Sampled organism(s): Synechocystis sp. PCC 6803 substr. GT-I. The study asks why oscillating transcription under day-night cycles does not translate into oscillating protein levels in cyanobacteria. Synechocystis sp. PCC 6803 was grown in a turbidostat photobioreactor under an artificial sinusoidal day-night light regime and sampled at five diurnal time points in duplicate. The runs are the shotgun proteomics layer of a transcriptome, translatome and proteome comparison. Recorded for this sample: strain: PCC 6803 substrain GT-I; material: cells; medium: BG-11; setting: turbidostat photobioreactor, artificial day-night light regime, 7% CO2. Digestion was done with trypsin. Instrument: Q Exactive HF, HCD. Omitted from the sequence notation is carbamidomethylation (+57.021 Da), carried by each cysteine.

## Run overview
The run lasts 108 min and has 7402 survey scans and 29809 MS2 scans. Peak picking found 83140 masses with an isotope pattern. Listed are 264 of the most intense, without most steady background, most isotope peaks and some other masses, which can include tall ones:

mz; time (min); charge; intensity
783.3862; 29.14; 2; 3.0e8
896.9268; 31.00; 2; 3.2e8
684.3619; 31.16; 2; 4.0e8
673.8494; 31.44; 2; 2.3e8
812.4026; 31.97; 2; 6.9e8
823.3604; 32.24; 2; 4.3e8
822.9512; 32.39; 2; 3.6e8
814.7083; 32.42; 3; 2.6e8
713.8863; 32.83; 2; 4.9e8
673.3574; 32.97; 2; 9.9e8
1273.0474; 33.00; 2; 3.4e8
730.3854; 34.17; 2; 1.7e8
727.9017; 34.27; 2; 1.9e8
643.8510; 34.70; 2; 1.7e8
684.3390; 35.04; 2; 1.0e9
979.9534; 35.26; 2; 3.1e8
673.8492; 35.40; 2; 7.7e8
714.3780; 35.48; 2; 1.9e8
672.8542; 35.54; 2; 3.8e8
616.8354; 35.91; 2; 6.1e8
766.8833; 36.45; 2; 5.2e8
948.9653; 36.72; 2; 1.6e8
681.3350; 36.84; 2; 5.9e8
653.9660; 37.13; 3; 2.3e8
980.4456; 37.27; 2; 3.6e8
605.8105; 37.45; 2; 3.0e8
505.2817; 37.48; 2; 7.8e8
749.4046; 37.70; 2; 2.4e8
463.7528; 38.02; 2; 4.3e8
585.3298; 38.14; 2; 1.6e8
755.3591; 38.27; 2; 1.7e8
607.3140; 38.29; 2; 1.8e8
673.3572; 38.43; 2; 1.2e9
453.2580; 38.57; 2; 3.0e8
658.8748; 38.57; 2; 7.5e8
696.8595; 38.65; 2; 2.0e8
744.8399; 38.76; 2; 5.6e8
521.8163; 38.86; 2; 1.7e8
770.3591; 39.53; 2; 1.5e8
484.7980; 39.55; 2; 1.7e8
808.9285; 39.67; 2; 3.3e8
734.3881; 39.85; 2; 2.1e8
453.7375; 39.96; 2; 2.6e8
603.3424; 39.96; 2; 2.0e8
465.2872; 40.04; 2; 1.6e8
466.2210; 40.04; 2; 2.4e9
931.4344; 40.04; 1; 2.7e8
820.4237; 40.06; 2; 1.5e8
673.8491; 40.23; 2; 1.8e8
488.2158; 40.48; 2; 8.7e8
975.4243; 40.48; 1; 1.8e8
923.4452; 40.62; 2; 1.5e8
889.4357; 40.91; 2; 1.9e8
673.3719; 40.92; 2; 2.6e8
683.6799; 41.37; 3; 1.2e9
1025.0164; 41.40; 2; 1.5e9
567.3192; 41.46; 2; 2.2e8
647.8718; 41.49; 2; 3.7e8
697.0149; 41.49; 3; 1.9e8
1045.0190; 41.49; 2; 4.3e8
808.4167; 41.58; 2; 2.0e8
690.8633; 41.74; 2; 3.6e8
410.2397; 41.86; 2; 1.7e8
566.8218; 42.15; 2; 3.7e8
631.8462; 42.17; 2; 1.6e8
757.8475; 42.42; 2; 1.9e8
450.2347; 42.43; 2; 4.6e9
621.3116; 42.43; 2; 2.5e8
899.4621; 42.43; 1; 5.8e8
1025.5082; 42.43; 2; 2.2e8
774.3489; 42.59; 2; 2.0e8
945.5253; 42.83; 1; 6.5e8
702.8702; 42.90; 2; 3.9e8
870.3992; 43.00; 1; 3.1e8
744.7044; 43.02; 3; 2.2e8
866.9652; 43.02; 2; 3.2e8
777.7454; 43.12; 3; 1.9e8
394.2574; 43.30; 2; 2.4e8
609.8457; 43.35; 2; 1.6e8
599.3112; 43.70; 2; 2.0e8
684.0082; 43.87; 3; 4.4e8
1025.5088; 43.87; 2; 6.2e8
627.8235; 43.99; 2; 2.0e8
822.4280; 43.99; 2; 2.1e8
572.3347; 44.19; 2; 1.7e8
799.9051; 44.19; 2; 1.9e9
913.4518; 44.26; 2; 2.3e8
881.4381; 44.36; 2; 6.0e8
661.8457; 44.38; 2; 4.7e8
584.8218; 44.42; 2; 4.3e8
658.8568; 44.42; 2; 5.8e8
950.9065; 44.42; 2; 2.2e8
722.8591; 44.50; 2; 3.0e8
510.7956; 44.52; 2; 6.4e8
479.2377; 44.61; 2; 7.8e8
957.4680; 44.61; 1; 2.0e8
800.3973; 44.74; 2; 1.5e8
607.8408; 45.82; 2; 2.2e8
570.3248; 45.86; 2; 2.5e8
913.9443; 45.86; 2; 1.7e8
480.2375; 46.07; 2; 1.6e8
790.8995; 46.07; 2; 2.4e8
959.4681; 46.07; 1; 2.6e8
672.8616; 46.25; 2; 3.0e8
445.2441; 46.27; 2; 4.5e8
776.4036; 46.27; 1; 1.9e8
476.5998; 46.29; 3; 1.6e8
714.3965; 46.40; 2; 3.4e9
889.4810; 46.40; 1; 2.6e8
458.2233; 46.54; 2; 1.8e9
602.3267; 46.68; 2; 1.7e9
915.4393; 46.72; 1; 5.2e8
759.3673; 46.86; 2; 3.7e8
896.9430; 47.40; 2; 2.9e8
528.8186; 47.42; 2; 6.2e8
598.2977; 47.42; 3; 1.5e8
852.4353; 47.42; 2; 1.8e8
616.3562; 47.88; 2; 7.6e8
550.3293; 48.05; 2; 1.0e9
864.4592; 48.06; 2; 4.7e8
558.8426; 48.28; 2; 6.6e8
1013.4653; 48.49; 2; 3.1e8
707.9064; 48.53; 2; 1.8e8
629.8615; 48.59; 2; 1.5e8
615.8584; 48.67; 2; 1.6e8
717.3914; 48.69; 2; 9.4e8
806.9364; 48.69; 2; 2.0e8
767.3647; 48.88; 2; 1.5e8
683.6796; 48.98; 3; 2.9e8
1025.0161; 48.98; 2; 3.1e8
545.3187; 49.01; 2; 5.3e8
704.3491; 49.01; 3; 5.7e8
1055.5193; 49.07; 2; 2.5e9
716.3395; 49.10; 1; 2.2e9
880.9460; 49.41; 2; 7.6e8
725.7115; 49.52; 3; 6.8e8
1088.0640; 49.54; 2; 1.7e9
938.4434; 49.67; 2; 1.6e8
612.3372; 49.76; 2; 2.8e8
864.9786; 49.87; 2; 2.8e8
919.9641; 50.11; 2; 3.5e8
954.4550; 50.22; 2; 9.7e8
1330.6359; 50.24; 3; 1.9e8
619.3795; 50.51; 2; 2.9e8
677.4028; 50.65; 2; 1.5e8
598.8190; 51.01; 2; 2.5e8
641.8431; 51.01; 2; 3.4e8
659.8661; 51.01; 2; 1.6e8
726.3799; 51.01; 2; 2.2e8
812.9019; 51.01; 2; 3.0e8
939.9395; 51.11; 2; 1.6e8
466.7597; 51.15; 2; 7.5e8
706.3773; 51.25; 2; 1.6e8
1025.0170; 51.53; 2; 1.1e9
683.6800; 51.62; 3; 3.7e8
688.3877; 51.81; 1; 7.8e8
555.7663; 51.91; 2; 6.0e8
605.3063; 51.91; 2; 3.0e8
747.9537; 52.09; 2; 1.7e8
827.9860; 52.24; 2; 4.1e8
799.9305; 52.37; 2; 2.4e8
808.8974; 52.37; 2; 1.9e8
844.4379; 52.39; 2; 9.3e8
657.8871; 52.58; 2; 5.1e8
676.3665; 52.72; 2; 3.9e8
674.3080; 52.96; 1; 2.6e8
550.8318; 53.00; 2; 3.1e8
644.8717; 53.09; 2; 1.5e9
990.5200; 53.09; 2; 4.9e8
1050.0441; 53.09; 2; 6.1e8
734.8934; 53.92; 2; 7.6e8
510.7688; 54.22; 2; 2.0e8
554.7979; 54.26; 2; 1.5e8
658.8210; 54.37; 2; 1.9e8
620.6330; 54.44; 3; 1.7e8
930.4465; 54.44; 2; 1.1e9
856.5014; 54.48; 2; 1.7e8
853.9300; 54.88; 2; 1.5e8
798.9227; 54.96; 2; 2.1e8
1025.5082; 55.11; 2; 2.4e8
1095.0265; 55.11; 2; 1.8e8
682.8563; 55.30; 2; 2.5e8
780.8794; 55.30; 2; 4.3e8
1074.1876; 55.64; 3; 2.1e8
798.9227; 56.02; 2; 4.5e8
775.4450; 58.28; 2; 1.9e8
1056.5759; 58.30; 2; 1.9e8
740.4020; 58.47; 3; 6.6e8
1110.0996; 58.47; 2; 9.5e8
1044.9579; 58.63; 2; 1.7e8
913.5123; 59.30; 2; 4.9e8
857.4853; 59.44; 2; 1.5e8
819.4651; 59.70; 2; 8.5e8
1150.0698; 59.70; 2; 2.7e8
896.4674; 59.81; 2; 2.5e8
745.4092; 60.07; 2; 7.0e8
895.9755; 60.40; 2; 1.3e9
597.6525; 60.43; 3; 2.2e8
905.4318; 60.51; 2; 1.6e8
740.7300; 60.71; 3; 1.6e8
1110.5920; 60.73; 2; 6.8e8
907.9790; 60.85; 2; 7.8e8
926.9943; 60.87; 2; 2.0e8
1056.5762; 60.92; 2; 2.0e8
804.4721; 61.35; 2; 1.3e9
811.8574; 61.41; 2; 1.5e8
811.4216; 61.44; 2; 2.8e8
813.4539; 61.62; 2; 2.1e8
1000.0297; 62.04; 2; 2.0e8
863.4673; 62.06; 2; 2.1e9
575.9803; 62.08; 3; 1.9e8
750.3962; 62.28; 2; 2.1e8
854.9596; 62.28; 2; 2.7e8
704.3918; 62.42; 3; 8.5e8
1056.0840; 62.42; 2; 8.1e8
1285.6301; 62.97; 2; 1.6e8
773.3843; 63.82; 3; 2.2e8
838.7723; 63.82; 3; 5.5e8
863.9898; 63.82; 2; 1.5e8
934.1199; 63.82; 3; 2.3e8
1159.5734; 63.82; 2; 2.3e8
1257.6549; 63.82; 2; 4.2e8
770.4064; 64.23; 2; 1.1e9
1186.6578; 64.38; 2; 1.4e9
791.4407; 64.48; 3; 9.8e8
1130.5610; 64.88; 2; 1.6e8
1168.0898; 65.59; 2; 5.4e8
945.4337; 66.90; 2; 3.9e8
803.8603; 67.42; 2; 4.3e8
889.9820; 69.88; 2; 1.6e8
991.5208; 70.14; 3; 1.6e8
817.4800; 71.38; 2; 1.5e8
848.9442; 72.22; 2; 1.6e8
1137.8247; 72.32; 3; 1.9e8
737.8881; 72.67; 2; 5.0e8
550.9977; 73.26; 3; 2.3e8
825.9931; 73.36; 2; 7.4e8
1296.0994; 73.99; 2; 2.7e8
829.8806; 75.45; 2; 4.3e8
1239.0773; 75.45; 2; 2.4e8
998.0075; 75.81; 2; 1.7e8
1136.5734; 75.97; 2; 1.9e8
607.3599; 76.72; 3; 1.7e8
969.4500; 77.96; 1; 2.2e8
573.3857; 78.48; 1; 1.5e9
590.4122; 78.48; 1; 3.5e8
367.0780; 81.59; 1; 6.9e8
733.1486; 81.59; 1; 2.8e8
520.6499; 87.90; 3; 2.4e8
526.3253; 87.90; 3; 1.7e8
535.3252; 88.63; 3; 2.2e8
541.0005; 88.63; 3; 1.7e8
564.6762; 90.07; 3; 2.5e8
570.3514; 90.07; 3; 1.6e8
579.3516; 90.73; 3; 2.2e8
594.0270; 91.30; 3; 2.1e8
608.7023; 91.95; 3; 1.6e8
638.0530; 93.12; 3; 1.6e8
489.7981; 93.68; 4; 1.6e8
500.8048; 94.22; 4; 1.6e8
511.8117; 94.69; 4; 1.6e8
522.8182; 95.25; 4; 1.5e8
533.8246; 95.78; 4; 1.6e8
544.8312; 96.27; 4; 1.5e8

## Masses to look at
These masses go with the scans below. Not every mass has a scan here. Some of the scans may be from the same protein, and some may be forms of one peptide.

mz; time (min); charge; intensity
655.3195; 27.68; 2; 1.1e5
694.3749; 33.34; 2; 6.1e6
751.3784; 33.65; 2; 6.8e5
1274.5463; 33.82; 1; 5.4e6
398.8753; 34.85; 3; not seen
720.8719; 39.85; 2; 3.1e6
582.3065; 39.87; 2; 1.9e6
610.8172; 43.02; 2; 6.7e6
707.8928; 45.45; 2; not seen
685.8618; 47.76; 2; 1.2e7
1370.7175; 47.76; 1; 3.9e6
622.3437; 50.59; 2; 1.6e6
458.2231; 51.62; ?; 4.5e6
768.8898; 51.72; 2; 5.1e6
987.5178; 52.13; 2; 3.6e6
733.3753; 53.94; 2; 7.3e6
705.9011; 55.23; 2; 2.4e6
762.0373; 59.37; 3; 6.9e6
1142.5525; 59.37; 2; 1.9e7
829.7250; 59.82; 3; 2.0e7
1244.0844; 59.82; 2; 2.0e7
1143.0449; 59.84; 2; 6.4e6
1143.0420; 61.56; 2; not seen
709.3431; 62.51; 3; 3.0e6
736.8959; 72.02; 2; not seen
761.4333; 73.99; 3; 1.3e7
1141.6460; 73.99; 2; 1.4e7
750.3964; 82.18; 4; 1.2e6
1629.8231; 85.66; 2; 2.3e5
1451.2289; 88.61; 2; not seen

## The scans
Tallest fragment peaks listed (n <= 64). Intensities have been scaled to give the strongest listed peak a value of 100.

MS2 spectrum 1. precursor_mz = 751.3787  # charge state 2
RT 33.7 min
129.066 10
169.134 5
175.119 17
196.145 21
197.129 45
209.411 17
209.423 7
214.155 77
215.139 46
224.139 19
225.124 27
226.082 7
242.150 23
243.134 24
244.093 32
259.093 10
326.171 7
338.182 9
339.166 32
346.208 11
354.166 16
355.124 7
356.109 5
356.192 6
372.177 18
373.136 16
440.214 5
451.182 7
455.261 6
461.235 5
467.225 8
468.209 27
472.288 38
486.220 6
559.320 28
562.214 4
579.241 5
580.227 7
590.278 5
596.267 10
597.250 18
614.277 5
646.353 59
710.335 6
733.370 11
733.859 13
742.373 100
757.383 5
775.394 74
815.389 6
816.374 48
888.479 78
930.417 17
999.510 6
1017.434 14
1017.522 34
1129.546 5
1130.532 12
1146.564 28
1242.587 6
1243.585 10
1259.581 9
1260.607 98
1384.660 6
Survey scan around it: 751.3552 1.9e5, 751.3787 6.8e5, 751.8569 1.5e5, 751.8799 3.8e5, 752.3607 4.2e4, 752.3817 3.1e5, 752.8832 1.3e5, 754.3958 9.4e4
Candidates:
#1 QINEELESSPSLR (confident)
Protein: Slr1811 protein (slr1811, P73696)
What each peak is: y(1) = 175.119 | y(4) = 472.288 | y(5) = 559.320 | y(6) = 646.353 | y(7) = 775.394 | y(8) = 888.479 | y(9) = 1017.522 | y(10) = 1146.564 | y(11) = 1260.607 | b(2) = 242.150 | b(3) = 356.192 | b(5) = 614.277 | y(4)-NH3 = 455.261 | y(7)-H2O = 757.383 | y(9)-H2O = 999.510 | y(10)-NH3 = 1129.546 | y(11)-H2O = 1242.587 | y(11)-NH3 = 1243.585 | b(2)-H2O = 224.139 | b(2)-NH3 = 225.124 | b(3)-H2O = 338.182 | b(3)-NH3 = 339.166 | b(4)-H2O = 467.225 | b(4)-NH3 = 468.209 | b(5)-H2O = 596.267 | b(5)-NH3 = 597.250 | b(6)-NH3 = 710.335 | a(2) = 214.155 | parent-H2O++ = 742.373 | internal EL-CO = 215.139 | internal NE-H2O = 226.082 | internal EL = 243.134 | internal NE = 244.093 | internal EE = 259.093 | internal EEL-H2O = 354.166 | internal NEE-H2O = 355.124 | internal EEL = 372.177 | internal NEE = 373.136 | internal INEE = 486.220

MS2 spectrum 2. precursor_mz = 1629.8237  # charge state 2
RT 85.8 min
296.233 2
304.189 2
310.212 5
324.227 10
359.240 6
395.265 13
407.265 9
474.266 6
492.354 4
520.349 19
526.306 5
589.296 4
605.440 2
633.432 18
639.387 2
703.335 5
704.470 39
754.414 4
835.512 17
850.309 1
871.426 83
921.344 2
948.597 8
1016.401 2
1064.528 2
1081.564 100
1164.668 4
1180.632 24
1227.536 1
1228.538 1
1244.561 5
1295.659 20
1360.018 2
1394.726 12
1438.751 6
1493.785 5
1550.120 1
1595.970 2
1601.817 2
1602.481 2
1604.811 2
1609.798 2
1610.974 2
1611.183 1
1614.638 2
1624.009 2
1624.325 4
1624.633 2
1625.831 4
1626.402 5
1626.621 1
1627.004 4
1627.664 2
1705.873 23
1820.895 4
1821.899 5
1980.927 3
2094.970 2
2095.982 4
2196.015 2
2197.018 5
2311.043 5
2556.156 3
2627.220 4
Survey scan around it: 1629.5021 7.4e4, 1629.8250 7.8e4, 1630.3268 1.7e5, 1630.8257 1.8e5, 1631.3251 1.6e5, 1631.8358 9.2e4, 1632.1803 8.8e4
Candidates: no reliable match

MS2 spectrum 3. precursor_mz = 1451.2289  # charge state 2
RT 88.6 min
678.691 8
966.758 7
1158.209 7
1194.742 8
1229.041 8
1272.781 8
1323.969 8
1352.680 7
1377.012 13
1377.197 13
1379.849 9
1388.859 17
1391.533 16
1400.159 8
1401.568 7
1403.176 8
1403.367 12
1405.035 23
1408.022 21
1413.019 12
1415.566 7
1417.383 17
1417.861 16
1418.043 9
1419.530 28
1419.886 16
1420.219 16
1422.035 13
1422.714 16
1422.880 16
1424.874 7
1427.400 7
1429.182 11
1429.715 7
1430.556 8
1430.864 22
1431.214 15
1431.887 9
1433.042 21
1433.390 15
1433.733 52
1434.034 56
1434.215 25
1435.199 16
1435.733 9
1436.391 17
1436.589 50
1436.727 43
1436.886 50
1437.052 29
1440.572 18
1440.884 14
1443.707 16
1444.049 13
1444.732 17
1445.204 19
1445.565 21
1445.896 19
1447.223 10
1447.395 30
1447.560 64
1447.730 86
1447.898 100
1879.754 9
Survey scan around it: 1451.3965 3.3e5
Candidates: unidentified

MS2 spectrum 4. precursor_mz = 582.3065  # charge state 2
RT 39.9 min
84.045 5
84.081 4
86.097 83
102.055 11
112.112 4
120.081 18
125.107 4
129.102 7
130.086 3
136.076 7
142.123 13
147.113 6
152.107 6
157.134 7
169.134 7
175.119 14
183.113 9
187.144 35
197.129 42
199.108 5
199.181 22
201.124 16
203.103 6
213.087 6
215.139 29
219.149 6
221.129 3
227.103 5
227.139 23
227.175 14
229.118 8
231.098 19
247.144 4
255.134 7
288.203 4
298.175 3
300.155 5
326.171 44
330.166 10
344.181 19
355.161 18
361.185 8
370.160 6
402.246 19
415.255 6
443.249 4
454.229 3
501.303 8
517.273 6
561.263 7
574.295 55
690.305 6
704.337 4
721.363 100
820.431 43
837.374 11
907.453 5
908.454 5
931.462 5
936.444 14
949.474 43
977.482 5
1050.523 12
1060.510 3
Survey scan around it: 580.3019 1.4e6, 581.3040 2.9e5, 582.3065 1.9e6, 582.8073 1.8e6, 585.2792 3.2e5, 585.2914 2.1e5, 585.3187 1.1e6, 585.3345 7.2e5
Candidates:
#1 LTEVFGDNLR (confident)
Protein: ATP synthase subunit delta (atpH, P27180)
What each peak is: y(1) = 175.119 | y(2) = 288.203 | y(3) = 402.246 | y(4) = 517.273 | y(5) = 574.295 | y(6) = 721.363 | y(6)++ = 361.185 | y(7) = 820.431 | y(8) = 949.474 | y(9) = 1050.523 | b(2) = 215.139 | b(3) = 344.181 | b(4) = 443.249 | y(6)-NH3 = 704.337 | y(8)-H2O = 931.462 | b(2)-H2O = 197.129 | b(3)-H2O = 326.171 | a(2) = 187.144 | a(4) = 415.255 | internal EV-CO = 201.124 | internal TE-CO = 203.103 | internal TE-H2O = 213.087 | internal VF-CO = 219.149 | internal EV = 229.118 | internal TE = 231.098 | internal VF = 247.144 | internal TEV = 330.166 | immonium E-H2O = 84.045 | immonium L/I = 86.097 | immonium E = 102.055 | immonium F = 120.081

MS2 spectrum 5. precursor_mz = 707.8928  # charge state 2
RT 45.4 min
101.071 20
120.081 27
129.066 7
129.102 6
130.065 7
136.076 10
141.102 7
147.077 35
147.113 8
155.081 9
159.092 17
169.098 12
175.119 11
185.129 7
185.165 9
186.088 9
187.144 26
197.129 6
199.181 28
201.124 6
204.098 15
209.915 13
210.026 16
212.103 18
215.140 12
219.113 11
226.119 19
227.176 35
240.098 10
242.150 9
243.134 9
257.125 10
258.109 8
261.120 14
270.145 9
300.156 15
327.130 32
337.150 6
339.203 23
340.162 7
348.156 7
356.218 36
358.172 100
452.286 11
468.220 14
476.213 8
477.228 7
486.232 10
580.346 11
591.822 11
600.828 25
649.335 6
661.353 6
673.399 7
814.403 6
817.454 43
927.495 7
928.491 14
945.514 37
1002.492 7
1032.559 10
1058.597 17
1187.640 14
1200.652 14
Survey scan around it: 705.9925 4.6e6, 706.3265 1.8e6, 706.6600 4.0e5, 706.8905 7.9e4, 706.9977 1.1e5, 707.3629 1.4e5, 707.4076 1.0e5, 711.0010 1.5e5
Candidates:
#1 TLPATLEVISENK (probable)
Protein: Uncharacterized RNA pseudouridine synthase slr0361 (slr0361, Q55578)
What each peak is: y(1) = 147.113 | y(4) = 477.228 | y(9) = 1032.559 | y(11) = 1200.652 | y(11)++ = 600.828 | b(2) = 215.140 | y(1)-H2O = 129.102 | y(11)-H2O++ = 591.822 | b(2)-H2O = 197.129 | a(2) = 187.144
Likely also present: LLEIQGSGNTLLR [z=2] - y(1) = 175.119 | b(2) = 227.176 | b(3) = 356.218 | y(6) = 673.399 | y(8) = 817.454 | y(9) = 945.514 | y(10) = 1058.597 | y(11) = 1187.640

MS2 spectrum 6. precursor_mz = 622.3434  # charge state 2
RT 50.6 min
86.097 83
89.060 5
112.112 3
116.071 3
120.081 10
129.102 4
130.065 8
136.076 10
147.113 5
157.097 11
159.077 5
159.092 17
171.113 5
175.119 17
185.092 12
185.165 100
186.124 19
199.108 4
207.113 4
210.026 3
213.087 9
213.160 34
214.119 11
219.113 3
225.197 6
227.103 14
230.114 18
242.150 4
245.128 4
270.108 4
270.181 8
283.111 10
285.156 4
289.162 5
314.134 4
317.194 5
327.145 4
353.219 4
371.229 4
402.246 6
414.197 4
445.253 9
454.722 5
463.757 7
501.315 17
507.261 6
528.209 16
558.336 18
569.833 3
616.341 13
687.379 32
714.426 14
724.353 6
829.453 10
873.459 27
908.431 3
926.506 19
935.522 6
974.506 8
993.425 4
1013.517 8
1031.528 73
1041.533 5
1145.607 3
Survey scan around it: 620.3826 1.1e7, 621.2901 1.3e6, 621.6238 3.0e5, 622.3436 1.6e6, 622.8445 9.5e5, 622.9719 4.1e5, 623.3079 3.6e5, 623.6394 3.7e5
Candidates:
#1 VIGTWADVLNR (confident)
Protein: Photosystem II protein D1 2 (psbA2, P16033)
What each peak is: y(1) = 175.119 | y(2) = 289.162 | y(3) = 402.246 | y(4) = 501.315 | y(5) = 616.341 | y(6) = 687.379 | y(7) = 873.459 | y(8) = 974.506 | y(9) = 1031.528 | b(2) = 213.160 | b(3) = 270.181 | b(4) = 371.229 | y(9)-H2O = 1013.517 | y(9)-H2O++ = 507.261 | b(4)-H2O = 353.219 | a(2) = 185.165 | internal GT = 159.077 | internal IG = 171.113 | immonium L/I = 86.097 | immonium W = 159.092

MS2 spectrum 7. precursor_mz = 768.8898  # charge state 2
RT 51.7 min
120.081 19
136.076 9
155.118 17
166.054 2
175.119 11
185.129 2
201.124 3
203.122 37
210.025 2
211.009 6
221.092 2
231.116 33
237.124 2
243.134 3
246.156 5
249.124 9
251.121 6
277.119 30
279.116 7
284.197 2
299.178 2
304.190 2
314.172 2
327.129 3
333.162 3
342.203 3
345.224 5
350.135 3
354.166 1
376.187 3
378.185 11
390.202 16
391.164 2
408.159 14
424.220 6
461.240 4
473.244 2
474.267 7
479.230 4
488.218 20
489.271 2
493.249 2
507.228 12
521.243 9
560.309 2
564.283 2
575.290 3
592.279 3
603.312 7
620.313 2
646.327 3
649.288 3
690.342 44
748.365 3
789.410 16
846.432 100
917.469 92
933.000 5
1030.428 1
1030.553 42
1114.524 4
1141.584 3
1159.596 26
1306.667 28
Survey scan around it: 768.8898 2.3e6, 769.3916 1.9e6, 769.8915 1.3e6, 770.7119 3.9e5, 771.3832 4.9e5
Candidates:
#1 VMFELAGVSEEVAR (confident)
Protein: Large ribosomal subunit protein uL16 (rplP, P73313)
What each peak is: y(1) = 175.119 | y(2) = 246.156 | y(3) = 345.224 | y(4) = 474.267 | y(5) = 603.312 | y(6) = 690.342 | y(7) = 789.410 | y(8) = 846.432 | y(9) = 917.469 | y(10) = 1030.553 | y(11) = 1159.596 | y(12) = 1306.667 | b(2) = 231.116 | b(3) = 378.185 | b(4) = 507.228 | b(5) = 620.313 | b(7) = 748.365 | y(11)-H2O = 1141.584 | a(2) = 203.122 | a(4) = 479.230 | internal LA = 185.129 | internal EL = 243.134 | internal FE-CO = 249.124 | internal MF-CO = 251.121 | internal FE = 277.119 | internal MF = 279.116 | internal ELA = 314.172 | internal FEL = 390.202 | internal MFE = 408.159 | internal FELA = 461.240 | internal MFEL = 521.243 | immonium F = 120.081

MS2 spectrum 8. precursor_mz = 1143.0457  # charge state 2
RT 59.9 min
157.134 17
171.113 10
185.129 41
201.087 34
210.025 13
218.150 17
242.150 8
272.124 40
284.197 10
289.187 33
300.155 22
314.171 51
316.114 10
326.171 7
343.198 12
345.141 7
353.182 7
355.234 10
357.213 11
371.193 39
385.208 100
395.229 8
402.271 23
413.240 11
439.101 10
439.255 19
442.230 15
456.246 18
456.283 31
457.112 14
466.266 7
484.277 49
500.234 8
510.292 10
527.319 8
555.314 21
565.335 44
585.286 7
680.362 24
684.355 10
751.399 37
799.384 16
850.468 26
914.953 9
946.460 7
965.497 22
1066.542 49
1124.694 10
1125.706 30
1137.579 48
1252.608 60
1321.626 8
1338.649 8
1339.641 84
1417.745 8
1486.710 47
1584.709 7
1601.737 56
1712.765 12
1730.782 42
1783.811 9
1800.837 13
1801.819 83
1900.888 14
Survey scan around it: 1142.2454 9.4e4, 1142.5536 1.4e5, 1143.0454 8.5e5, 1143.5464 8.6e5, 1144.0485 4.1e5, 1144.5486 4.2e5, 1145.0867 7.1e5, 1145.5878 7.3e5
Candidates:
#1 LAEAVAEDFSN[+0.9840]ATDVADYLAAK (confident)
Protein: Argininosuccinate lyase (argH, P73257)
What each peak is: y(2) = 218.150 | y(3) = 289.187 | y(4) = 402.271 | y(5) = 565.335 | y(6) = 680.362 | y(7) = 751.399 | y(8) = 850.468 | y(9) = 965.497 | y(10) = 1066.542 | y(11) = 1137.579 | y(12) = 1252.608 | y(13) = 1339.641 | y(14) = 1486.710 | y(15) = 1601.737 | y(16) = 1730.782 | y(17) = 1801.819 | y(18) = 1900.888 | b(2) = 185.129 | b(3) = 314.171 | b(4) = 385.208 | b(5) = 484.277 | b(6) = 555.314 | b(7) = 684.355 | b(8) = 799.384 | b(9) = 946.460 | y(13)-H2O = 1321.626 | y(15)-NH3 = 1584.709 | y(16)-H2O = 1712.765 | y(17)-H2O = 1783.811 | b(5)-H2O = 466.266 | a(2) = 157.134 | a(4) = 357.213 | a(5) = 456.283 | a(6) = 527.319 | internal AV = 171.113 | internal AE = 201.087 | internal AVA = 242.150 | internal AEA = 272.124 | internal EAV = 300.155 | internal AED = 316.114 | internal AEAV = 371.193

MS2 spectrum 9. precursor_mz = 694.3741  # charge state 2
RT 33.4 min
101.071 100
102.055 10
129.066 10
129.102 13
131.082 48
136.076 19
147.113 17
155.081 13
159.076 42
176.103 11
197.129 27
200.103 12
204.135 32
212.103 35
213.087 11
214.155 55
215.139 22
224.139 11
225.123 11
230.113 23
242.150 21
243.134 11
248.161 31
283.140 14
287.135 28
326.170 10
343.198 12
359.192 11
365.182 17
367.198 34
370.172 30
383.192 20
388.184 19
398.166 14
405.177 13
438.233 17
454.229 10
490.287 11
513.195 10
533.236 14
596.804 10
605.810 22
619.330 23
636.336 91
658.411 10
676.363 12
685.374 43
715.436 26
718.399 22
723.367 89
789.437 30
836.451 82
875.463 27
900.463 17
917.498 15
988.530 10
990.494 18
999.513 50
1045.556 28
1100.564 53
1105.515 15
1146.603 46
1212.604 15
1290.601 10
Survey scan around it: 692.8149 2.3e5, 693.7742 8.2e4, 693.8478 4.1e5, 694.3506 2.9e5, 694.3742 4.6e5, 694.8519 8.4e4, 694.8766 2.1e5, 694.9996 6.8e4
Candidates:
#1 QLTGAQAVELETK (confident)
Protein: ATP synthase subunit delta (atpH, P27180)
What each peak is: y(1) = 147.113 | y(2) = 248.161 | y(4) = 490.287 | y(5) = 619.330 | y(6) = 718.399 | y(7) = 789.437 | y(8) = 917.498 | y(9) = 988.530 | y(10) = 1045.556 | y(11) = 1146.603 | b(2) = 242.150 | b(3) = 343.198 | y(1)-H2O = 129.102 | y(3)-H2O = 359.192 | y(8)-NH3 = 900.463 | b(2)-H2O = 224.139 | b(2)-NH3 = 225.123 | b(3)-NH3 = 326.170 | b(4)-NH3 = 383.192 | b(5)-NH3 = 454.229 | a(1) = 101.071 | a(2) = 214.155 | parent-H2O++ = 685.374 | internal TGA-H2O = 212.103 | internal TGA = 230.113 | immonium E = 102.055

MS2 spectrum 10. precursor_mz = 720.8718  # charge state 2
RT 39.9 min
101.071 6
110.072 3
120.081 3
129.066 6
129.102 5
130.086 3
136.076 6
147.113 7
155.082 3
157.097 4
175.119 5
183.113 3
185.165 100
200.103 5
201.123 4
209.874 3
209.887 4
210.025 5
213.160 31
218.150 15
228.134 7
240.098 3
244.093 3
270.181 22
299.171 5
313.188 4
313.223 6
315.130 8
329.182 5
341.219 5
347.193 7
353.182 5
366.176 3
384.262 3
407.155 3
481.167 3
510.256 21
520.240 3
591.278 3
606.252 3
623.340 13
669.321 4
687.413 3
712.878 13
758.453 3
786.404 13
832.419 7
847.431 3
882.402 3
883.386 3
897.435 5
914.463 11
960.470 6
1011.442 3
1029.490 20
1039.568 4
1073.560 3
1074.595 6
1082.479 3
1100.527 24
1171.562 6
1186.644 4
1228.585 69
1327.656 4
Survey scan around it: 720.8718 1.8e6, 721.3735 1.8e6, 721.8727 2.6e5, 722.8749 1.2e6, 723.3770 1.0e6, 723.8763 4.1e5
Candidates:
#1 LVGAADQYLYEAK (confident)
Protein: Regulatory components of sensory transduction system (slr1760, P73036)
What each peak is: y(1) = 147.113 | y(2) = 218.150 | y(3) = 347.193 | y(4) = 510.256 | y(5) = 623.340 | y(6) = 786.404 | y(7) = 914.463 | y(8) = 1029.490 | y(9) = 1100.527 | y(10) = 1171.562 | y(11) = 1228.585 | y(12) = 1327.656 | b(2) = 213.160 | b(3) = 270.181 | b(4) = 341.219 | y(1)-H2O = 129.102 | y(1)-NH3 = 130.086 | y(2)-NH3 = 201.123 | y(3)-H2O = 329.182 | y(7)-NH3 = 897.435 | a(2) = 185.165 | a(4) = 313.223 | internal GA = 129.066 | internal VG = 157.097 | internal GAA = 200.103 | internal VGA = 228.134 | internal DQ = 244.093 | internal VGAA = 299.171 | internal ADQ = 315.130 | internal DQY = 407.155 | internal DQYL = 520.240 | immonium Q = 101.071 | immonium Y = 136.076

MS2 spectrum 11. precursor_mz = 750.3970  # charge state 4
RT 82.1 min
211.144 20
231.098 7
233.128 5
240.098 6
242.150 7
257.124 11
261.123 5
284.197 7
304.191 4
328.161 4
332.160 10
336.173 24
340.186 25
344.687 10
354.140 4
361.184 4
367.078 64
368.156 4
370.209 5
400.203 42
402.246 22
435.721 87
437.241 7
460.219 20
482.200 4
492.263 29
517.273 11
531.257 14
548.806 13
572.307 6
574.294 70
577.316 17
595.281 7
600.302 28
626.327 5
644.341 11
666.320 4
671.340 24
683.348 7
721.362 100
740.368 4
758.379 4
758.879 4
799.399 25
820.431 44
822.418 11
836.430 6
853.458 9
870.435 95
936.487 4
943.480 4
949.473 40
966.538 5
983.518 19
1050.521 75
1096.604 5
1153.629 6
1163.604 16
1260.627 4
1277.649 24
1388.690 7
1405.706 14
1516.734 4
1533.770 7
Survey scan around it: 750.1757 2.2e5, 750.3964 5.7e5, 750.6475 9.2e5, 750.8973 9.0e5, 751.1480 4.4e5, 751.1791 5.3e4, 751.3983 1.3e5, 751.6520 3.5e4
Compared with scan 4, the neutral mass is about 1834.96 Da heavier. Shared peaks include that scan's y(3), y(4), y(5), y(6), y(6)++, y(7), y(8) and y(9).
Candidates:
#1 [+26.0157]-IAEPYAQALIGLAQQQNLTEVFGDNLR (likely)
Protein: ATP synthase subunit delta (atpH, P27180), if the peptide is right
What each peak is: y(3) = 402.246 | y(4) = 517.273 | y(5) = 574.294 | y(6) = 721.362 | y(6)++ = 361.184 | y(7) = 820.431 | y(8) = 949.473 | y(9) = 1050.521 | y(10) = 1163.604 | y(11) = 1277.649 | y(12) = 1405.706 | y(13) = 1533.770 | b(2) = 211.144 | b(3) = 340.186 | b(4) = 437.241 | b(5) = 600.302 | b(6) = 671.340 | b(7) = 799.399 | b(8) = 870.435 | b(9) = 983.518 | b(10) = 1096.604 | b(11) = 1153.629 | y(11)-NH3 = 1260.627 | y(12)-NH3 = 1388.690 | y(13)-NH3 = 1516.734 | y(13)-H2O++ = 758.379 | y(13)-NH3++ = 758.879 | y(14)-H2O++ = 822.418 | y(17)-NH3++ = 943.480 | a(5) = 572.307 | internal TE = 231.098 | internal PY-CO = 233.128 | internal GLA = 242.150 | internal QQ = 257.124 | internal PY = 261.123 | internal LIG = 284.197 | internal AQQ = 328.161 | internal PYA = 332.160 | internal GLAQ = 370.209 | internal PYAQ = 460.219 | internal PYAQA = 531.257 | internal PYAQAL = 644.341

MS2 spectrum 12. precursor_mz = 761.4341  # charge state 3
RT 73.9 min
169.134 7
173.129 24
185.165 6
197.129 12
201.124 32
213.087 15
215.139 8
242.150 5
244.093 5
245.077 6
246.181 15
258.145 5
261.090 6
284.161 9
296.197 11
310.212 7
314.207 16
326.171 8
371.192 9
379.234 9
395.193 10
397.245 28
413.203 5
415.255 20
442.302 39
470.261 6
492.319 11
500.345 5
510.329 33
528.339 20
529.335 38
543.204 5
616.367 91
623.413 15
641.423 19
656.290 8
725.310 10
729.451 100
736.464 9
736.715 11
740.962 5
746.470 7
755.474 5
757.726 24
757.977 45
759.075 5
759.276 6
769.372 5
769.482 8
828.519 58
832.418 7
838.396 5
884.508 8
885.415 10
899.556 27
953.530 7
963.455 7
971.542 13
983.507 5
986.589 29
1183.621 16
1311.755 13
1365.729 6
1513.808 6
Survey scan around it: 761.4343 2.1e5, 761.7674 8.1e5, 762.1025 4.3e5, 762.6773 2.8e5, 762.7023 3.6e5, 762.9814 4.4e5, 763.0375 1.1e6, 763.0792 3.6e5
Candidates:
#1 SLLTLLQDSPDLSAVLSSPVVK (confident)
Protein: ATP synthase subunit delta (atpH, P27180)
What each peak is: y(2) = 246.181 | y(3)++ = 173.129 | y(4) = 442.302 | y(5) = 529.335 | y(6) = 616.367 | y(7) = 729.451 | y(8) = 828.519 | y(9) = 899.556 | y(10) = 986.589 | y(13) = 1311.755 | y(15) = 1513.808 | b(2) = 201.124 | b(3) = 314.207 | b(4) = 415.255 | b(5) = 528.339 | b(6) = 641.423 | b(7) = 769.482 | b(8) = 884.508 | b(9) = 971.542 | b(11) = 1183.621 | b(3)-H2O = 296.197 | b(4)-H2O = 397.245 | b(5)-H2O = 510.329 | b(6)-H2O = 623.413 | b(9)-H2O = 953.530 | b(13)-H2O = 1365.729 | a(5) = 500.345 | internal PV-CO = 169.134 | internal PV = 197.129 | internal PD = 213.087 | internal LT = 215.139 | internal LQ = 242.150 | internal QD = 244.093 | internal SAV = 258.145 | internal SPV = 284.161 | internal PDL = 326.171 | internal SSPV = 371.192 | internal SPDL = 413.203 | internal LLQD = 470.261

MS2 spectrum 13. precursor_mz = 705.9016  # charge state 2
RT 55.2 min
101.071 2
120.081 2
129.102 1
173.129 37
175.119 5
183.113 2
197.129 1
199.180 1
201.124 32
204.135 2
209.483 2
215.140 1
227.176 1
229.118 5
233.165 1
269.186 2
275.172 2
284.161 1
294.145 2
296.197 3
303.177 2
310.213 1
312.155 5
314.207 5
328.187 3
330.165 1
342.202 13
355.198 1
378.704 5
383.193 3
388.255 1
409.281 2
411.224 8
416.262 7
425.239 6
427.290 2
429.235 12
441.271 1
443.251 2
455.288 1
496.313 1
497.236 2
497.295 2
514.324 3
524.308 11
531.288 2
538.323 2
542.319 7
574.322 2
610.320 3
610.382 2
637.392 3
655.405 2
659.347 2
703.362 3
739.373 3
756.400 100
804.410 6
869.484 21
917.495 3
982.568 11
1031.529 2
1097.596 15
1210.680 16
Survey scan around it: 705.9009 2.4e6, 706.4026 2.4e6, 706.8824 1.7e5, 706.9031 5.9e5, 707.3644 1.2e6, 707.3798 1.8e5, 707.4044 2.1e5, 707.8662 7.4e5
Candidates:
#1 TVLDLLPQDLQR (confident)
Protein: Uncharacterized RNA pseudouridine synthase slr0361 (slr0361, Q55578)
What each peak is: y(1) = 175.119 | y(2) = 303.177 | y(3) = 416.262 | y(4) = 531.288 | y(5) = 659.347 | y(6) = 756.400 | y(6)++ = 378.704 | y(7) = 869.484 | y(8) = 982.568 | y(9) = 1097.596 | y(10) = 1210.680 | b(2) = 201.124 | b(3) = 314.207 | b(4) = 429.235 | b(5) = 542.319 | b(6) = 655.405 | y(6)-NH3 = 739.373 | b(2)-H2O = 183.113 | b(3)-H2O = 296.197 | b(4)-H2O = 411.224 | b(5)-H2O = 524.308 | b(6)-H2O = 637.392 | a(2) = 173.129 | a(5) = 514.324 | internal LL-CO = 199.180 | internal LL = 227.176 | internal LD = 229.118 | internal VLD = 328.187 | internal LDL = 342.202 | internal VLDL = 441.271 | internal LDLL = 455.288 | immonium Q = 101.071

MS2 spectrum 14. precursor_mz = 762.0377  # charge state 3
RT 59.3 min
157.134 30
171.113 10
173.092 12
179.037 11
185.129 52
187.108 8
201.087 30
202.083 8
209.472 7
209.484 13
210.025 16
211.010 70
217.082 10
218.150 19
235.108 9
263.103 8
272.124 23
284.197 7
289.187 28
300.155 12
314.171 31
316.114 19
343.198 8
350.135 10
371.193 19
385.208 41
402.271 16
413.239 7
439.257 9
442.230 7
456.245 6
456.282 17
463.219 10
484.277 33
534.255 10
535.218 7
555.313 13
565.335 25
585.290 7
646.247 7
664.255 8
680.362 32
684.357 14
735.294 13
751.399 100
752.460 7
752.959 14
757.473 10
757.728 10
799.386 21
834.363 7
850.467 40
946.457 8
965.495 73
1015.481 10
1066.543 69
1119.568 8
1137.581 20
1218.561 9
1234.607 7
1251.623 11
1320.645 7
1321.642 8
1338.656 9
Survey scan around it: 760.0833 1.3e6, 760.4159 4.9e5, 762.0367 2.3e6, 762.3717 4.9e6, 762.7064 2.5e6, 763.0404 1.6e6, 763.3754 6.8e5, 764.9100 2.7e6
Against scan 8, this peptide measures about 0.99 Da lighter. Recurring here: scan 8's y(4), y(5), y(6), y(7), y(8), y(9), y(10) and y(11). Moved by the same mass: scan 8's y(12) to 1251.623, y(13) to 1338.656.
Candidates:
#1 LAEAVAEDFSNATDVADYLAAK (confident)
Protein: Argininosuccinate lyase (argH, P73257)
What each peak is: y(2) = 218.150 | y(3) = 289.187 | y(4) = 402.271 | y(5) = 565.335 | y(6) = 680.362 | y(7) = 751.399 | y(8) = 850.467 | y(9) = 965.495 | y(10) = 1066.543 | y(11) = 1137.581 | y(12) = 1251.623 | y(13) = 1338.656 | b(2) = 185.129 | b(3) = 314.171 | b(4) = 385.208 | b(5) = 484.277 | b(6) = 555.313 | b(7) = 684.357 | b(8) = 799.386 | b(9) = 946.457 | b(12) = 1218.561 | y(11)-H2O = 1119.568 | y(12)-NH3 = 1234.607 | y(13)-H2O = 1320.645 | b(10)-H2O = 1015.481 | a(2) = 157.134 | a(5) = 456.282 | internal AV = 171.113 | internal AT = 173.092 | internal AE = 201.087 | internal SN = 202.083 | internal TD = 217.082 | internal FS = 235.108 | internal DF = 263.103 | internal AEA = 272.124 | internal EAV = 300.155 | internal AED = 316.114 | internal DFS = 350.135 | internal AEAV = 371.193 | internal ADYL = 463.219 | y(13)-H2O iso1 = 1321.642

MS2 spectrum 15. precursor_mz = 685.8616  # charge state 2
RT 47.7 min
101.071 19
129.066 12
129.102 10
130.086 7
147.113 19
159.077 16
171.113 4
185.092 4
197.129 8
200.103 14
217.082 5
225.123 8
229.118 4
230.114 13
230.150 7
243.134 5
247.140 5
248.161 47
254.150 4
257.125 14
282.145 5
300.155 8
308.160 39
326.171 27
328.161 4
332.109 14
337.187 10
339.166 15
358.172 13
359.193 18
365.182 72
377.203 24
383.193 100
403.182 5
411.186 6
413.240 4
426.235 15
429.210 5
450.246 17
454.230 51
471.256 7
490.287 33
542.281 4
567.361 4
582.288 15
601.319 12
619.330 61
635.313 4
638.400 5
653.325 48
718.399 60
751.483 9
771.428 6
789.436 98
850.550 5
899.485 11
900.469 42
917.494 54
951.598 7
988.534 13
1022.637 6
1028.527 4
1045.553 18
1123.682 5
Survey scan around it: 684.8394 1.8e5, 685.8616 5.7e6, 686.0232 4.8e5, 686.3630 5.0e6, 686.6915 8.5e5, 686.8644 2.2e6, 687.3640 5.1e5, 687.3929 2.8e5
Against scan 9, this peptide measures about 17.03 Da lighter. The peaks in common include scan 9's y(2), y(4), y(5), y(6), y(7), y(8), y(9) and y(10). Moved by the same mass: scan 9's b(2) to 225.123, b(3) to 326.171.
Candidates:
#1 [-17.0265]-QLTGAQAVELETK (confident)
Protein: ATP synthase subunit delta (atpH, P27180)
What each peak is: y(1) = 147.113 | y(2) = 248.161 | y(3) = 377.203 | y(4) = 490.287 | y(5) = 619.330 | y(6) = 718.399 | y(7) = 789.436 | y(8) = 917.494 | y(9) = 988.534 | y(10) = 1045.553 | b(2) = 225.123 | b(3) = 326.171 | b(4) = 383.193 | b(5) = 454.230 | b(6) = 582.288 | b(7) = 653.325 | y(1)-H2O = 129.102 | y(1)-NH3 = 130.086 | y(2)-H2O = 230.150 | y(3)-H2O = 359.193 | y(5)-H2O = 601.319 | y(7)-H2O = 771.428 | y(8)-H2O = 899.485 | y(8)-NH3 = 900.469 | y(8)-H2O++ = 450.246 | y(10)-NH3 = 1028.527 | b(3)-H2O = 308.160 | b(4)-H2O = 365.182 | b(7)-H2O = 635.313 | a(2) = 197.129 | a(5) = 426.235 | internal GA = 129.066 | internal TG = 159.077 | internal AV = 171.113 | internal AQ = 200.103 | internal VE = 229.118 | internal TGA = 230.114 | internal EL = 243.134 | internal GAQ = 257.125 | internal AVE-H2O = 282.145 | internal AVE = 300.155 | internal GAQA = 328.161 | internal TGAQ = 358.172 | internal AVEL = 413.240 | immonium Q = 101.071

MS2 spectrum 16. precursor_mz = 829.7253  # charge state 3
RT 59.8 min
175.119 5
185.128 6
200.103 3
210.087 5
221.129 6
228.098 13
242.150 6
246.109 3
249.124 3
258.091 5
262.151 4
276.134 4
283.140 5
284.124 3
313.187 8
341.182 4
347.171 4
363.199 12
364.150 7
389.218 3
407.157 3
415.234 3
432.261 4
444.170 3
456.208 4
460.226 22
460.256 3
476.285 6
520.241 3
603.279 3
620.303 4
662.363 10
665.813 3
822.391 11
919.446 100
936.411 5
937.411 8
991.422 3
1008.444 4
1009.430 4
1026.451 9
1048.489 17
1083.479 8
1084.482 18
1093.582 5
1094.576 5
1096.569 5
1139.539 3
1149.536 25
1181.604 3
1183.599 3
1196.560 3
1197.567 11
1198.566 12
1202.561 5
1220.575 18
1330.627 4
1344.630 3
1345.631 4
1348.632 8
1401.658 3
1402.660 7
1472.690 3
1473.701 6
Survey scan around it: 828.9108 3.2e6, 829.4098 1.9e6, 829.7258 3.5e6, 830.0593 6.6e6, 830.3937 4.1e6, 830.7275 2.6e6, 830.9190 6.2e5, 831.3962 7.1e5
Candidates:
#1 GSTLNFGDYALQATEPCWITSR (confident)
Protein: Large ribosomal subunit protein uL16 (rplP, P73313)
What each peak is: y(1) = 175.119 | y(2) = 262.151 | y(3) = 363.199 | y(4) = 476.285 | y(5) = 662.363 | y(6) = 822.391 | y(7) = 919.446 | y(7)++ = 460.226 | y(8) = 1048.489 | y(9) = 1149.536 | y(10) = 1220.575 | y(11) = 1348.632 | b(3) = 246.109 | b(6) = 620.303 | b(10) = 1026.451 | b(11) = 1139.539 | y(10)-H2O = 1202.561 | y(11)-H2O = 1330.627 | y(11)-H2O++ = 665.813 | b(3)-H2O = 228.098 | b(4)-H2O = 341.182 | b(5)-NH3 = 456.208 | b(6)-NH3 = 603.279 | b(9)-H2O = 937.411 | b(10)-H2O = 1008.444 | b(10)-NH3 = 1009.430 | internal AL = 185.128 | internal QA = 200.103 | internal LQ = 242.150 | internal PC = 258.091 | internal ALQ = 313.187 | internal GDYA = 407.157 | internal PCW = 444.170

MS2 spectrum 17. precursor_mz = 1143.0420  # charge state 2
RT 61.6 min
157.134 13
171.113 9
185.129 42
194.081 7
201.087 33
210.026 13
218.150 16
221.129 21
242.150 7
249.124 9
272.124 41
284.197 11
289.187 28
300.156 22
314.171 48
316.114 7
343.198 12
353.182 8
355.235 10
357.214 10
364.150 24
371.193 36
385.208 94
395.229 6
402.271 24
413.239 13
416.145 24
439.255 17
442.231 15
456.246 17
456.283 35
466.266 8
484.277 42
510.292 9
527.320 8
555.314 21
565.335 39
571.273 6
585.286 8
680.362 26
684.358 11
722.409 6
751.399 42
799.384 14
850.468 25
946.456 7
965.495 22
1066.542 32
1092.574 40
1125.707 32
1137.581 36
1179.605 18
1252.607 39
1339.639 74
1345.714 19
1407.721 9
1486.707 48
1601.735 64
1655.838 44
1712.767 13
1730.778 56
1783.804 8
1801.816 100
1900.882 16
The same precursor as scan 8, but 2 min later. The peaks in common include that scan's y(11), y(12), y(13), y(14), y(15), y(16), y(17) and y(18).
Candidates:
#1 LAEAVAEDFSN[+0.9840]ATDVADYLAAK (confident)
Protein: Argininosuccinate lyase (argH, P73257)
What each peak is: y(2) = 218.150 | y(3) = 289.187 | y(4) = 402.271 | y(5) = 565.335 | y(6) = 680.362 | y(7) = 751.399 | y(8) = 850.468 | y(9) = 965.495 | y(10) = 1066.542 | y(11) = 1137.581 | y(12) = 1252.607 | y(13) = 1339.639 | y(14) = 1486.707 | y(15) = 1601.735 | y(16) = 1730.778 | y(17) = 1801.816 | y(18) = 1900.882 | b(2) = 185.129 | b(3) = 314.171 | b(4) = 385.208 | b(5) = 484.277 | b(6) = 555.314 | b(7) = 684.358 | b(8) = 799.384 | b(9) = 946.456 | y(16)-H2O = 1712.767 | y(17)-H2O = 1783.804 | b(5)-H2O = 466.266 | a(2) = 157.134 | a(4) = 357.214 | a(5) = 456.283 | a(6) = 527.320 | internal AV = 171.113 | internal AE = 201.087 | internal AVA = 242.150 | internal AEA = 272.124 | internal EAV = 300.156 | internal AED = 316.114 | internal AEAV = 371.193

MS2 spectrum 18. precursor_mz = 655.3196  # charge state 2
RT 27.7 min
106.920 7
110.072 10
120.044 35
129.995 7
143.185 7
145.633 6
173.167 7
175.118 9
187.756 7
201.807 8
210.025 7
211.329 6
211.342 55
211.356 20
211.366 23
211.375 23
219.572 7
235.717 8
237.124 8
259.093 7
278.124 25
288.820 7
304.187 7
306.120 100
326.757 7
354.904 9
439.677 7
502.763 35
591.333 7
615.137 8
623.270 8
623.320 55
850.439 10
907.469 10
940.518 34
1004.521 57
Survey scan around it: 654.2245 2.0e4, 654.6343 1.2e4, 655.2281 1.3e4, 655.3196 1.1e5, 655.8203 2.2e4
Candidates:
#1 [-17.0265]-QGHPGSIM[+15.9949]SLQR (probable)
Protein: Sll0284 protein (sll0284, Q55912)
What each peak is: y(1) = 175.118 | y(7) = 850.439 | y(8) = 907.469 | y(9) = 1004.521 | y(9)++ = 502.763 | b(3) = 306.120 | y(9)-CH4SO = 940.518 | a(3) = 278.124 | parent-CH4SO++ = 623.320 | immonium H = 110.072

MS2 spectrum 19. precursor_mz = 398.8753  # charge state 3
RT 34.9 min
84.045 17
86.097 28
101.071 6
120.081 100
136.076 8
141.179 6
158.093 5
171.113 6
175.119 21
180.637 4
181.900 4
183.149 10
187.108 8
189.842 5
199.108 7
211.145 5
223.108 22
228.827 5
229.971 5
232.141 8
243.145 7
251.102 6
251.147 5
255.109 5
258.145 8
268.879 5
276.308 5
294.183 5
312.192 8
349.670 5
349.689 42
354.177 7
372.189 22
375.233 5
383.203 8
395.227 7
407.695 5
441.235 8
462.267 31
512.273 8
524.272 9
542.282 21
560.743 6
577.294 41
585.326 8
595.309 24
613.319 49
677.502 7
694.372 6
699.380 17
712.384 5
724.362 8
Candidates:
#1 VGSQVFDSSLR (confident)
Protein: ATP synthase subunit delta (atpH, P27180)
What each peak is: y(1) = 175.119 | y(3) = 375.233 | y(4) = 462.267 | y(5) = 577.294 | y(6) = 724.362 | b(4) = 372.189 | y(1)-NH3 = 158.093 | b(4)-H2O = 354.177 | immonium Q-NH3 = 84.045 | immonium L/I = 86.097 | immonium Q = 101.071 | immonium F = 120.081

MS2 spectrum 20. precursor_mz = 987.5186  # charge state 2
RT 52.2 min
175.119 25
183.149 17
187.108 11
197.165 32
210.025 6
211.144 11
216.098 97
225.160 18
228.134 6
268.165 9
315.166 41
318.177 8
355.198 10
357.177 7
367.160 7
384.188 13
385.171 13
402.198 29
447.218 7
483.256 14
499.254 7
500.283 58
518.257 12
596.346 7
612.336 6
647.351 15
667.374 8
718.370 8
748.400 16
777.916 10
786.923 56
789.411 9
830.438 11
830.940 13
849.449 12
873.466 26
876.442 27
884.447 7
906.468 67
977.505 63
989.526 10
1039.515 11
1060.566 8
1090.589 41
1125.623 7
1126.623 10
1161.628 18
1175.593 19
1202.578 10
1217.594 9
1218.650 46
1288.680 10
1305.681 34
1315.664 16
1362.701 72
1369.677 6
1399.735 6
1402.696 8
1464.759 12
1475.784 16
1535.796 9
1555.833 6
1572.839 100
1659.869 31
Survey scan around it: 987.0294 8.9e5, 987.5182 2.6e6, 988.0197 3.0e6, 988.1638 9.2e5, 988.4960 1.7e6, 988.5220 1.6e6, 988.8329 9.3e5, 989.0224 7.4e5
Candidates:
#1 TNVSPLGSGALAGTTFPIDR (confident)
Protein: Argininosuccinate lyase (argH, P73257)
What each peak is: y(1) = 175.119 | y(4) = 500.283 | y(5) = 647.351 | y(6) = 748.400 | y(7) = 849.449 | y(8) = 906.468 | y(9) = 977.505 | y(10) = 1090.589 | y(11) = 1161.628 | y(12) = 1218.650 | y(13) = 1305.681 | y(14) = 1362.701 | y(15) = 1475.784 | y(16) = 1572.839 | y(16)++ = 786.923 | y(17) = 1659.869 | y(17)++ = 830.438 | b(2) = 216.098 | b(3) = 315.166 | b(4) = 402.198 | b(5) = 499.254 | b(6) = 612.336 | b(10) = 884.447 | y(4)-NH3 = 483.256 | y(16)-H2O++ = 777.916 | b(4)-H2O = 384.188 | b(4)-NH3 = 385.171 | internal PL-CO = 183.149 | internal VS = 187.108 | internal PL = 211.144 | internal PLG = 268.165 | internal SPLG = 355.198 | y(17)++ iso1 = 830.940

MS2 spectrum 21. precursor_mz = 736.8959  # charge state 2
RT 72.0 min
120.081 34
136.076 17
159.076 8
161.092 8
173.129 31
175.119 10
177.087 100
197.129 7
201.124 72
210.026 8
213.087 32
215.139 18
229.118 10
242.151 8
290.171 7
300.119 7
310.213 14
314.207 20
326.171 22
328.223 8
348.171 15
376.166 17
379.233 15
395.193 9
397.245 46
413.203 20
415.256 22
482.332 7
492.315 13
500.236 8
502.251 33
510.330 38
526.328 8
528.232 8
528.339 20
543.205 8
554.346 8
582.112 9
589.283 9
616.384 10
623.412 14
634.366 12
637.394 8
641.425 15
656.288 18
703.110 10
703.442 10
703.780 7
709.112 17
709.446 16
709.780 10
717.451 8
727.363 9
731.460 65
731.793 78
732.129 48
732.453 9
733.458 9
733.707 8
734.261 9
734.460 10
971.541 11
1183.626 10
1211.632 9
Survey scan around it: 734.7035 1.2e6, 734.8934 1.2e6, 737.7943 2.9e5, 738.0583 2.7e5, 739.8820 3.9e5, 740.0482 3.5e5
Relative to scan 12, this peptide measures about 809.50 Da lighter. Shared peaks include that scan's b(2), b(3), b(4), b(5), b(6), b(9) and b(11). Shifted by that mass: that scan's y(10) to 177.087 (y(2) here), y(13) to 502.251 (y(5) here).
Candidates:
#1 SLLTLLQDSPDLSA (confident)
Protein: ATP synthase subunit delta (atpH, P27180)
What each peak is: y(2) = 177.087 | y(3) = 290.171 | y(5) = 502.251 | y(6) = 589.283 | b(2) = 201.124 | b(3) = 314.207 | b(4) = 415.256 | b(5) = 528.339 | b(6) = 641.425 | b(9) = 971.541 | b(11) = 1183.626 | y(2)-H2O = 159.076 | b(4)-H2O = 397.245 | b(5)-H2O = 510.330 | b(6)-H2O = 623.412 | a(2) = 173.129 | internal DSP = 300.119 | internal LLT-H2O = 310.213 | internal PDL = 326.171 | internal LLT = 328.223 | internal SPDL = 413.203

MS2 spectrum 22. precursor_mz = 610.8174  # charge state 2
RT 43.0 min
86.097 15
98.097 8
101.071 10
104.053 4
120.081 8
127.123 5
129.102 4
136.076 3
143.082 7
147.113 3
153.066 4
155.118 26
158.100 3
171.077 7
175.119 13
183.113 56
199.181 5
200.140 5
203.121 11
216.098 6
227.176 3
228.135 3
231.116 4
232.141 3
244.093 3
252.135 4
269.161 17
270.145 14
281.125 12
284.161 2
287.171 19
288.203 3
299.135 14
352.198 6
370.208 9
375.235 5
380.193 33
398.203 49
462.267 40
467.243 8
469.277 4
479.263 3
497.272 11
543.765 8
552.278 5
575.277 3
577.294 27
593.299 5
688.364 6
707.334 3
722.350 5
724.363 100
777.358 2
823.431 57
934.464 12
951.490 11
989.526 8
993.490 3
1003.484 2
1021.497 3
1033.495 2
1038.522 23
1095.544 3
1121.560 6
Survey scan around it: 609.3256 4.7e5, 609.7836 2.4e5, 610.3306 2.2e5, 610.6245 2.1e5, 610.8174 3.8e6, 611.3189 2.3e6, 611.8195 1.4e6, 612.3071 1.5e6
Compared with scan 19, the neutral mass is about 26.02 Da heavier. Shared peaks include that scan's y(1), y(3), y(4), y(5) and y(6). Shifted by that mass: that scan's b(4) to 398.203.
Candidates:
#1 [+26.0157]-VGSQVFDSSLR (probable)
Protein: ATP synthase subunit delta (atpH, P27180)
What each peak is: y(1) = 175.119 | y(2) = 288.203 | y(3) = 375.235 | y(4) = 462.267 | y(5) = 577.294 | y(6) = 724.363 | y(7) = 823.431 | y(8) = 951.490 | y(9) = 1038.522 | y(10) = 1095.544 | b(2) = 183.113 | b(3) = 270.145 | b(4) = 398.203 | b(5) = 497.272 | y(6)-NH3 = 707.334 | y(8)-NH3 = 934.464 | y(8)-H2O++ = 467.243 | y(9)-NH3 = 1021.497 | b(3)-H2O = 252.135 | b(4)-H2O = 380.193 | b(5)-H2O = 479.263 | a(1) = 98.097 | a(2) = 155.118 | a(4) = 370.208 | a(5) = 469.277 | internal QV-CO = 200.140 | internal SQ = 216.098 | internal QV = 228.135 | immonium L/I = 86.097 | immonium Q = 101.071 | immonium F = 120.081

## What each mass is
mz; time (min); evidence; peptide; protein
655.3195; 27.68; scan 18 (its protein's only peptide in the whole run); [-17.0265]-QGHPGSIM[+15.9949]SLQR; Sll0284 protein (Q55912) (rests on one peptide)
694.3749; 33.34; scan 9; QLTGAQAVELETK; atpH
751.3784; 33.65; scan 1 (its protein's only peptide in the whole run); QINEELESSPSLR; Slr1811 protein (P73696) (rests on one peptide)
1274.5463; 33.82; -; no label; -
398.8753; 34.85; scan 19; VGSQVFDSSLR; atpH
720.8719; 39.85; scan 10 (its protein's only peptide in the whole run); LVGAADQYLYEAK; Regulatory components of sensory transduction system (P73036) (rests on one peptide)
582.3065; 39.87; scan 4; LTEVFGDNLR; atpH
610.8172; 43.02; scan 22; [+26.0157]-VGSQVFDSSLR; atpH
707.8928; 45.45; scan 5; TLPATLEVISENK; slr0361
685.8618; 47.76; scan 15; [-17.0265]-QLTGAQAVELETK; atpH
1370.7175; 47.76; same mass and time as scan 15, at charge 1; [-17.0265]-QLTGAQAVELETK; atpH
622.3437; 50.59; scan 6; VIGTWADVLNR; psbA2
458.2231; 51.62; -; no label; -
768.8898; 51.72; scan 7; VMFELAGVSEEVAR; rplP
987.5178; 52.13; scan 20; TNVSPLGSGALAGTTFPIDR; argH
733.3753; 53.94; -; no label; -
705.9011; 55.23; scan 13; TVLDLLPQDLQR; slr0361
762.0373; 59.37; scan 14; LAEAVAEDFSNATDVADYLAAK; argH
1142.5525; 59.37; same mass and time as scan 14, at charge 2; LAEAVAEDFSNATDVADYLAAK; argH
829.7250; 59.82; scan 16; GSTLNFGDYALQATEPCWITSR; rplP
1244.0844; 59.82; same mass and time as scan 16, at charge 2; GSTLNFGDYALQATEPCWITSR; rplP
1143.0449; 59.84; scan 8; LAEAVAEDFSN[+0.9840]ATDVADYLAAK; argH
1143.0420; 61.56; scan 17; LAEAVAEDFSN[+0.9840]ATDVADYLAAK; argH
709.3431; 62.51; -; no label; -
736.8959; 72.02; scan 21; SLLTLLQDSPDLSA; atpH
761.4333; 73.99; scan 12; SLLTLLQDSPDLSAVLSSPVVK; atpH
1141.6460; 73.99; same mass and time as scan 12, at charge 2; SLLTLLQDSPDLSAVLSSPVVK; atpH
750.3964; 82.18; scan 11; [+26.0157]-IAEPYAQALIGLAQQQNLTEVFGDNLR (uncertain); atpH, if the peptide is right
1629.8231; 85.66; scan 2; no label; -
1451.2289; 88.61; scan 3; no label; -

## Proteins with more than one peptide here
- Scans 4, 9, 12, 15, 19, 21 and 22: 5 peptides of ATP synthase subunit delta (atpH, P27180). These scans cover residues 27-58, 136-148 and 161-171 of its 185 residues. Scan 11 may belong here too.
- Scans 5 and 13: 2 peptides of Uncharacterized RNA pseudouridine synthase slr0361 (slr0361, Q55578). These scans cover residues 87-98 and 166-178 of its 249 residues.
- Scans 7 and 16: 2 peptides of Large ribosomal subunit protein uL16 (rplP, P73313). These scans cover residues 24-45 and 102-115 of its 139 residues.
- Scans 8, 14, 17 and 20: 2 peptides of Argininosuccinate lyase (argH, P73257). These scans cover residues 191-210 and 358-379 of its 461 residues.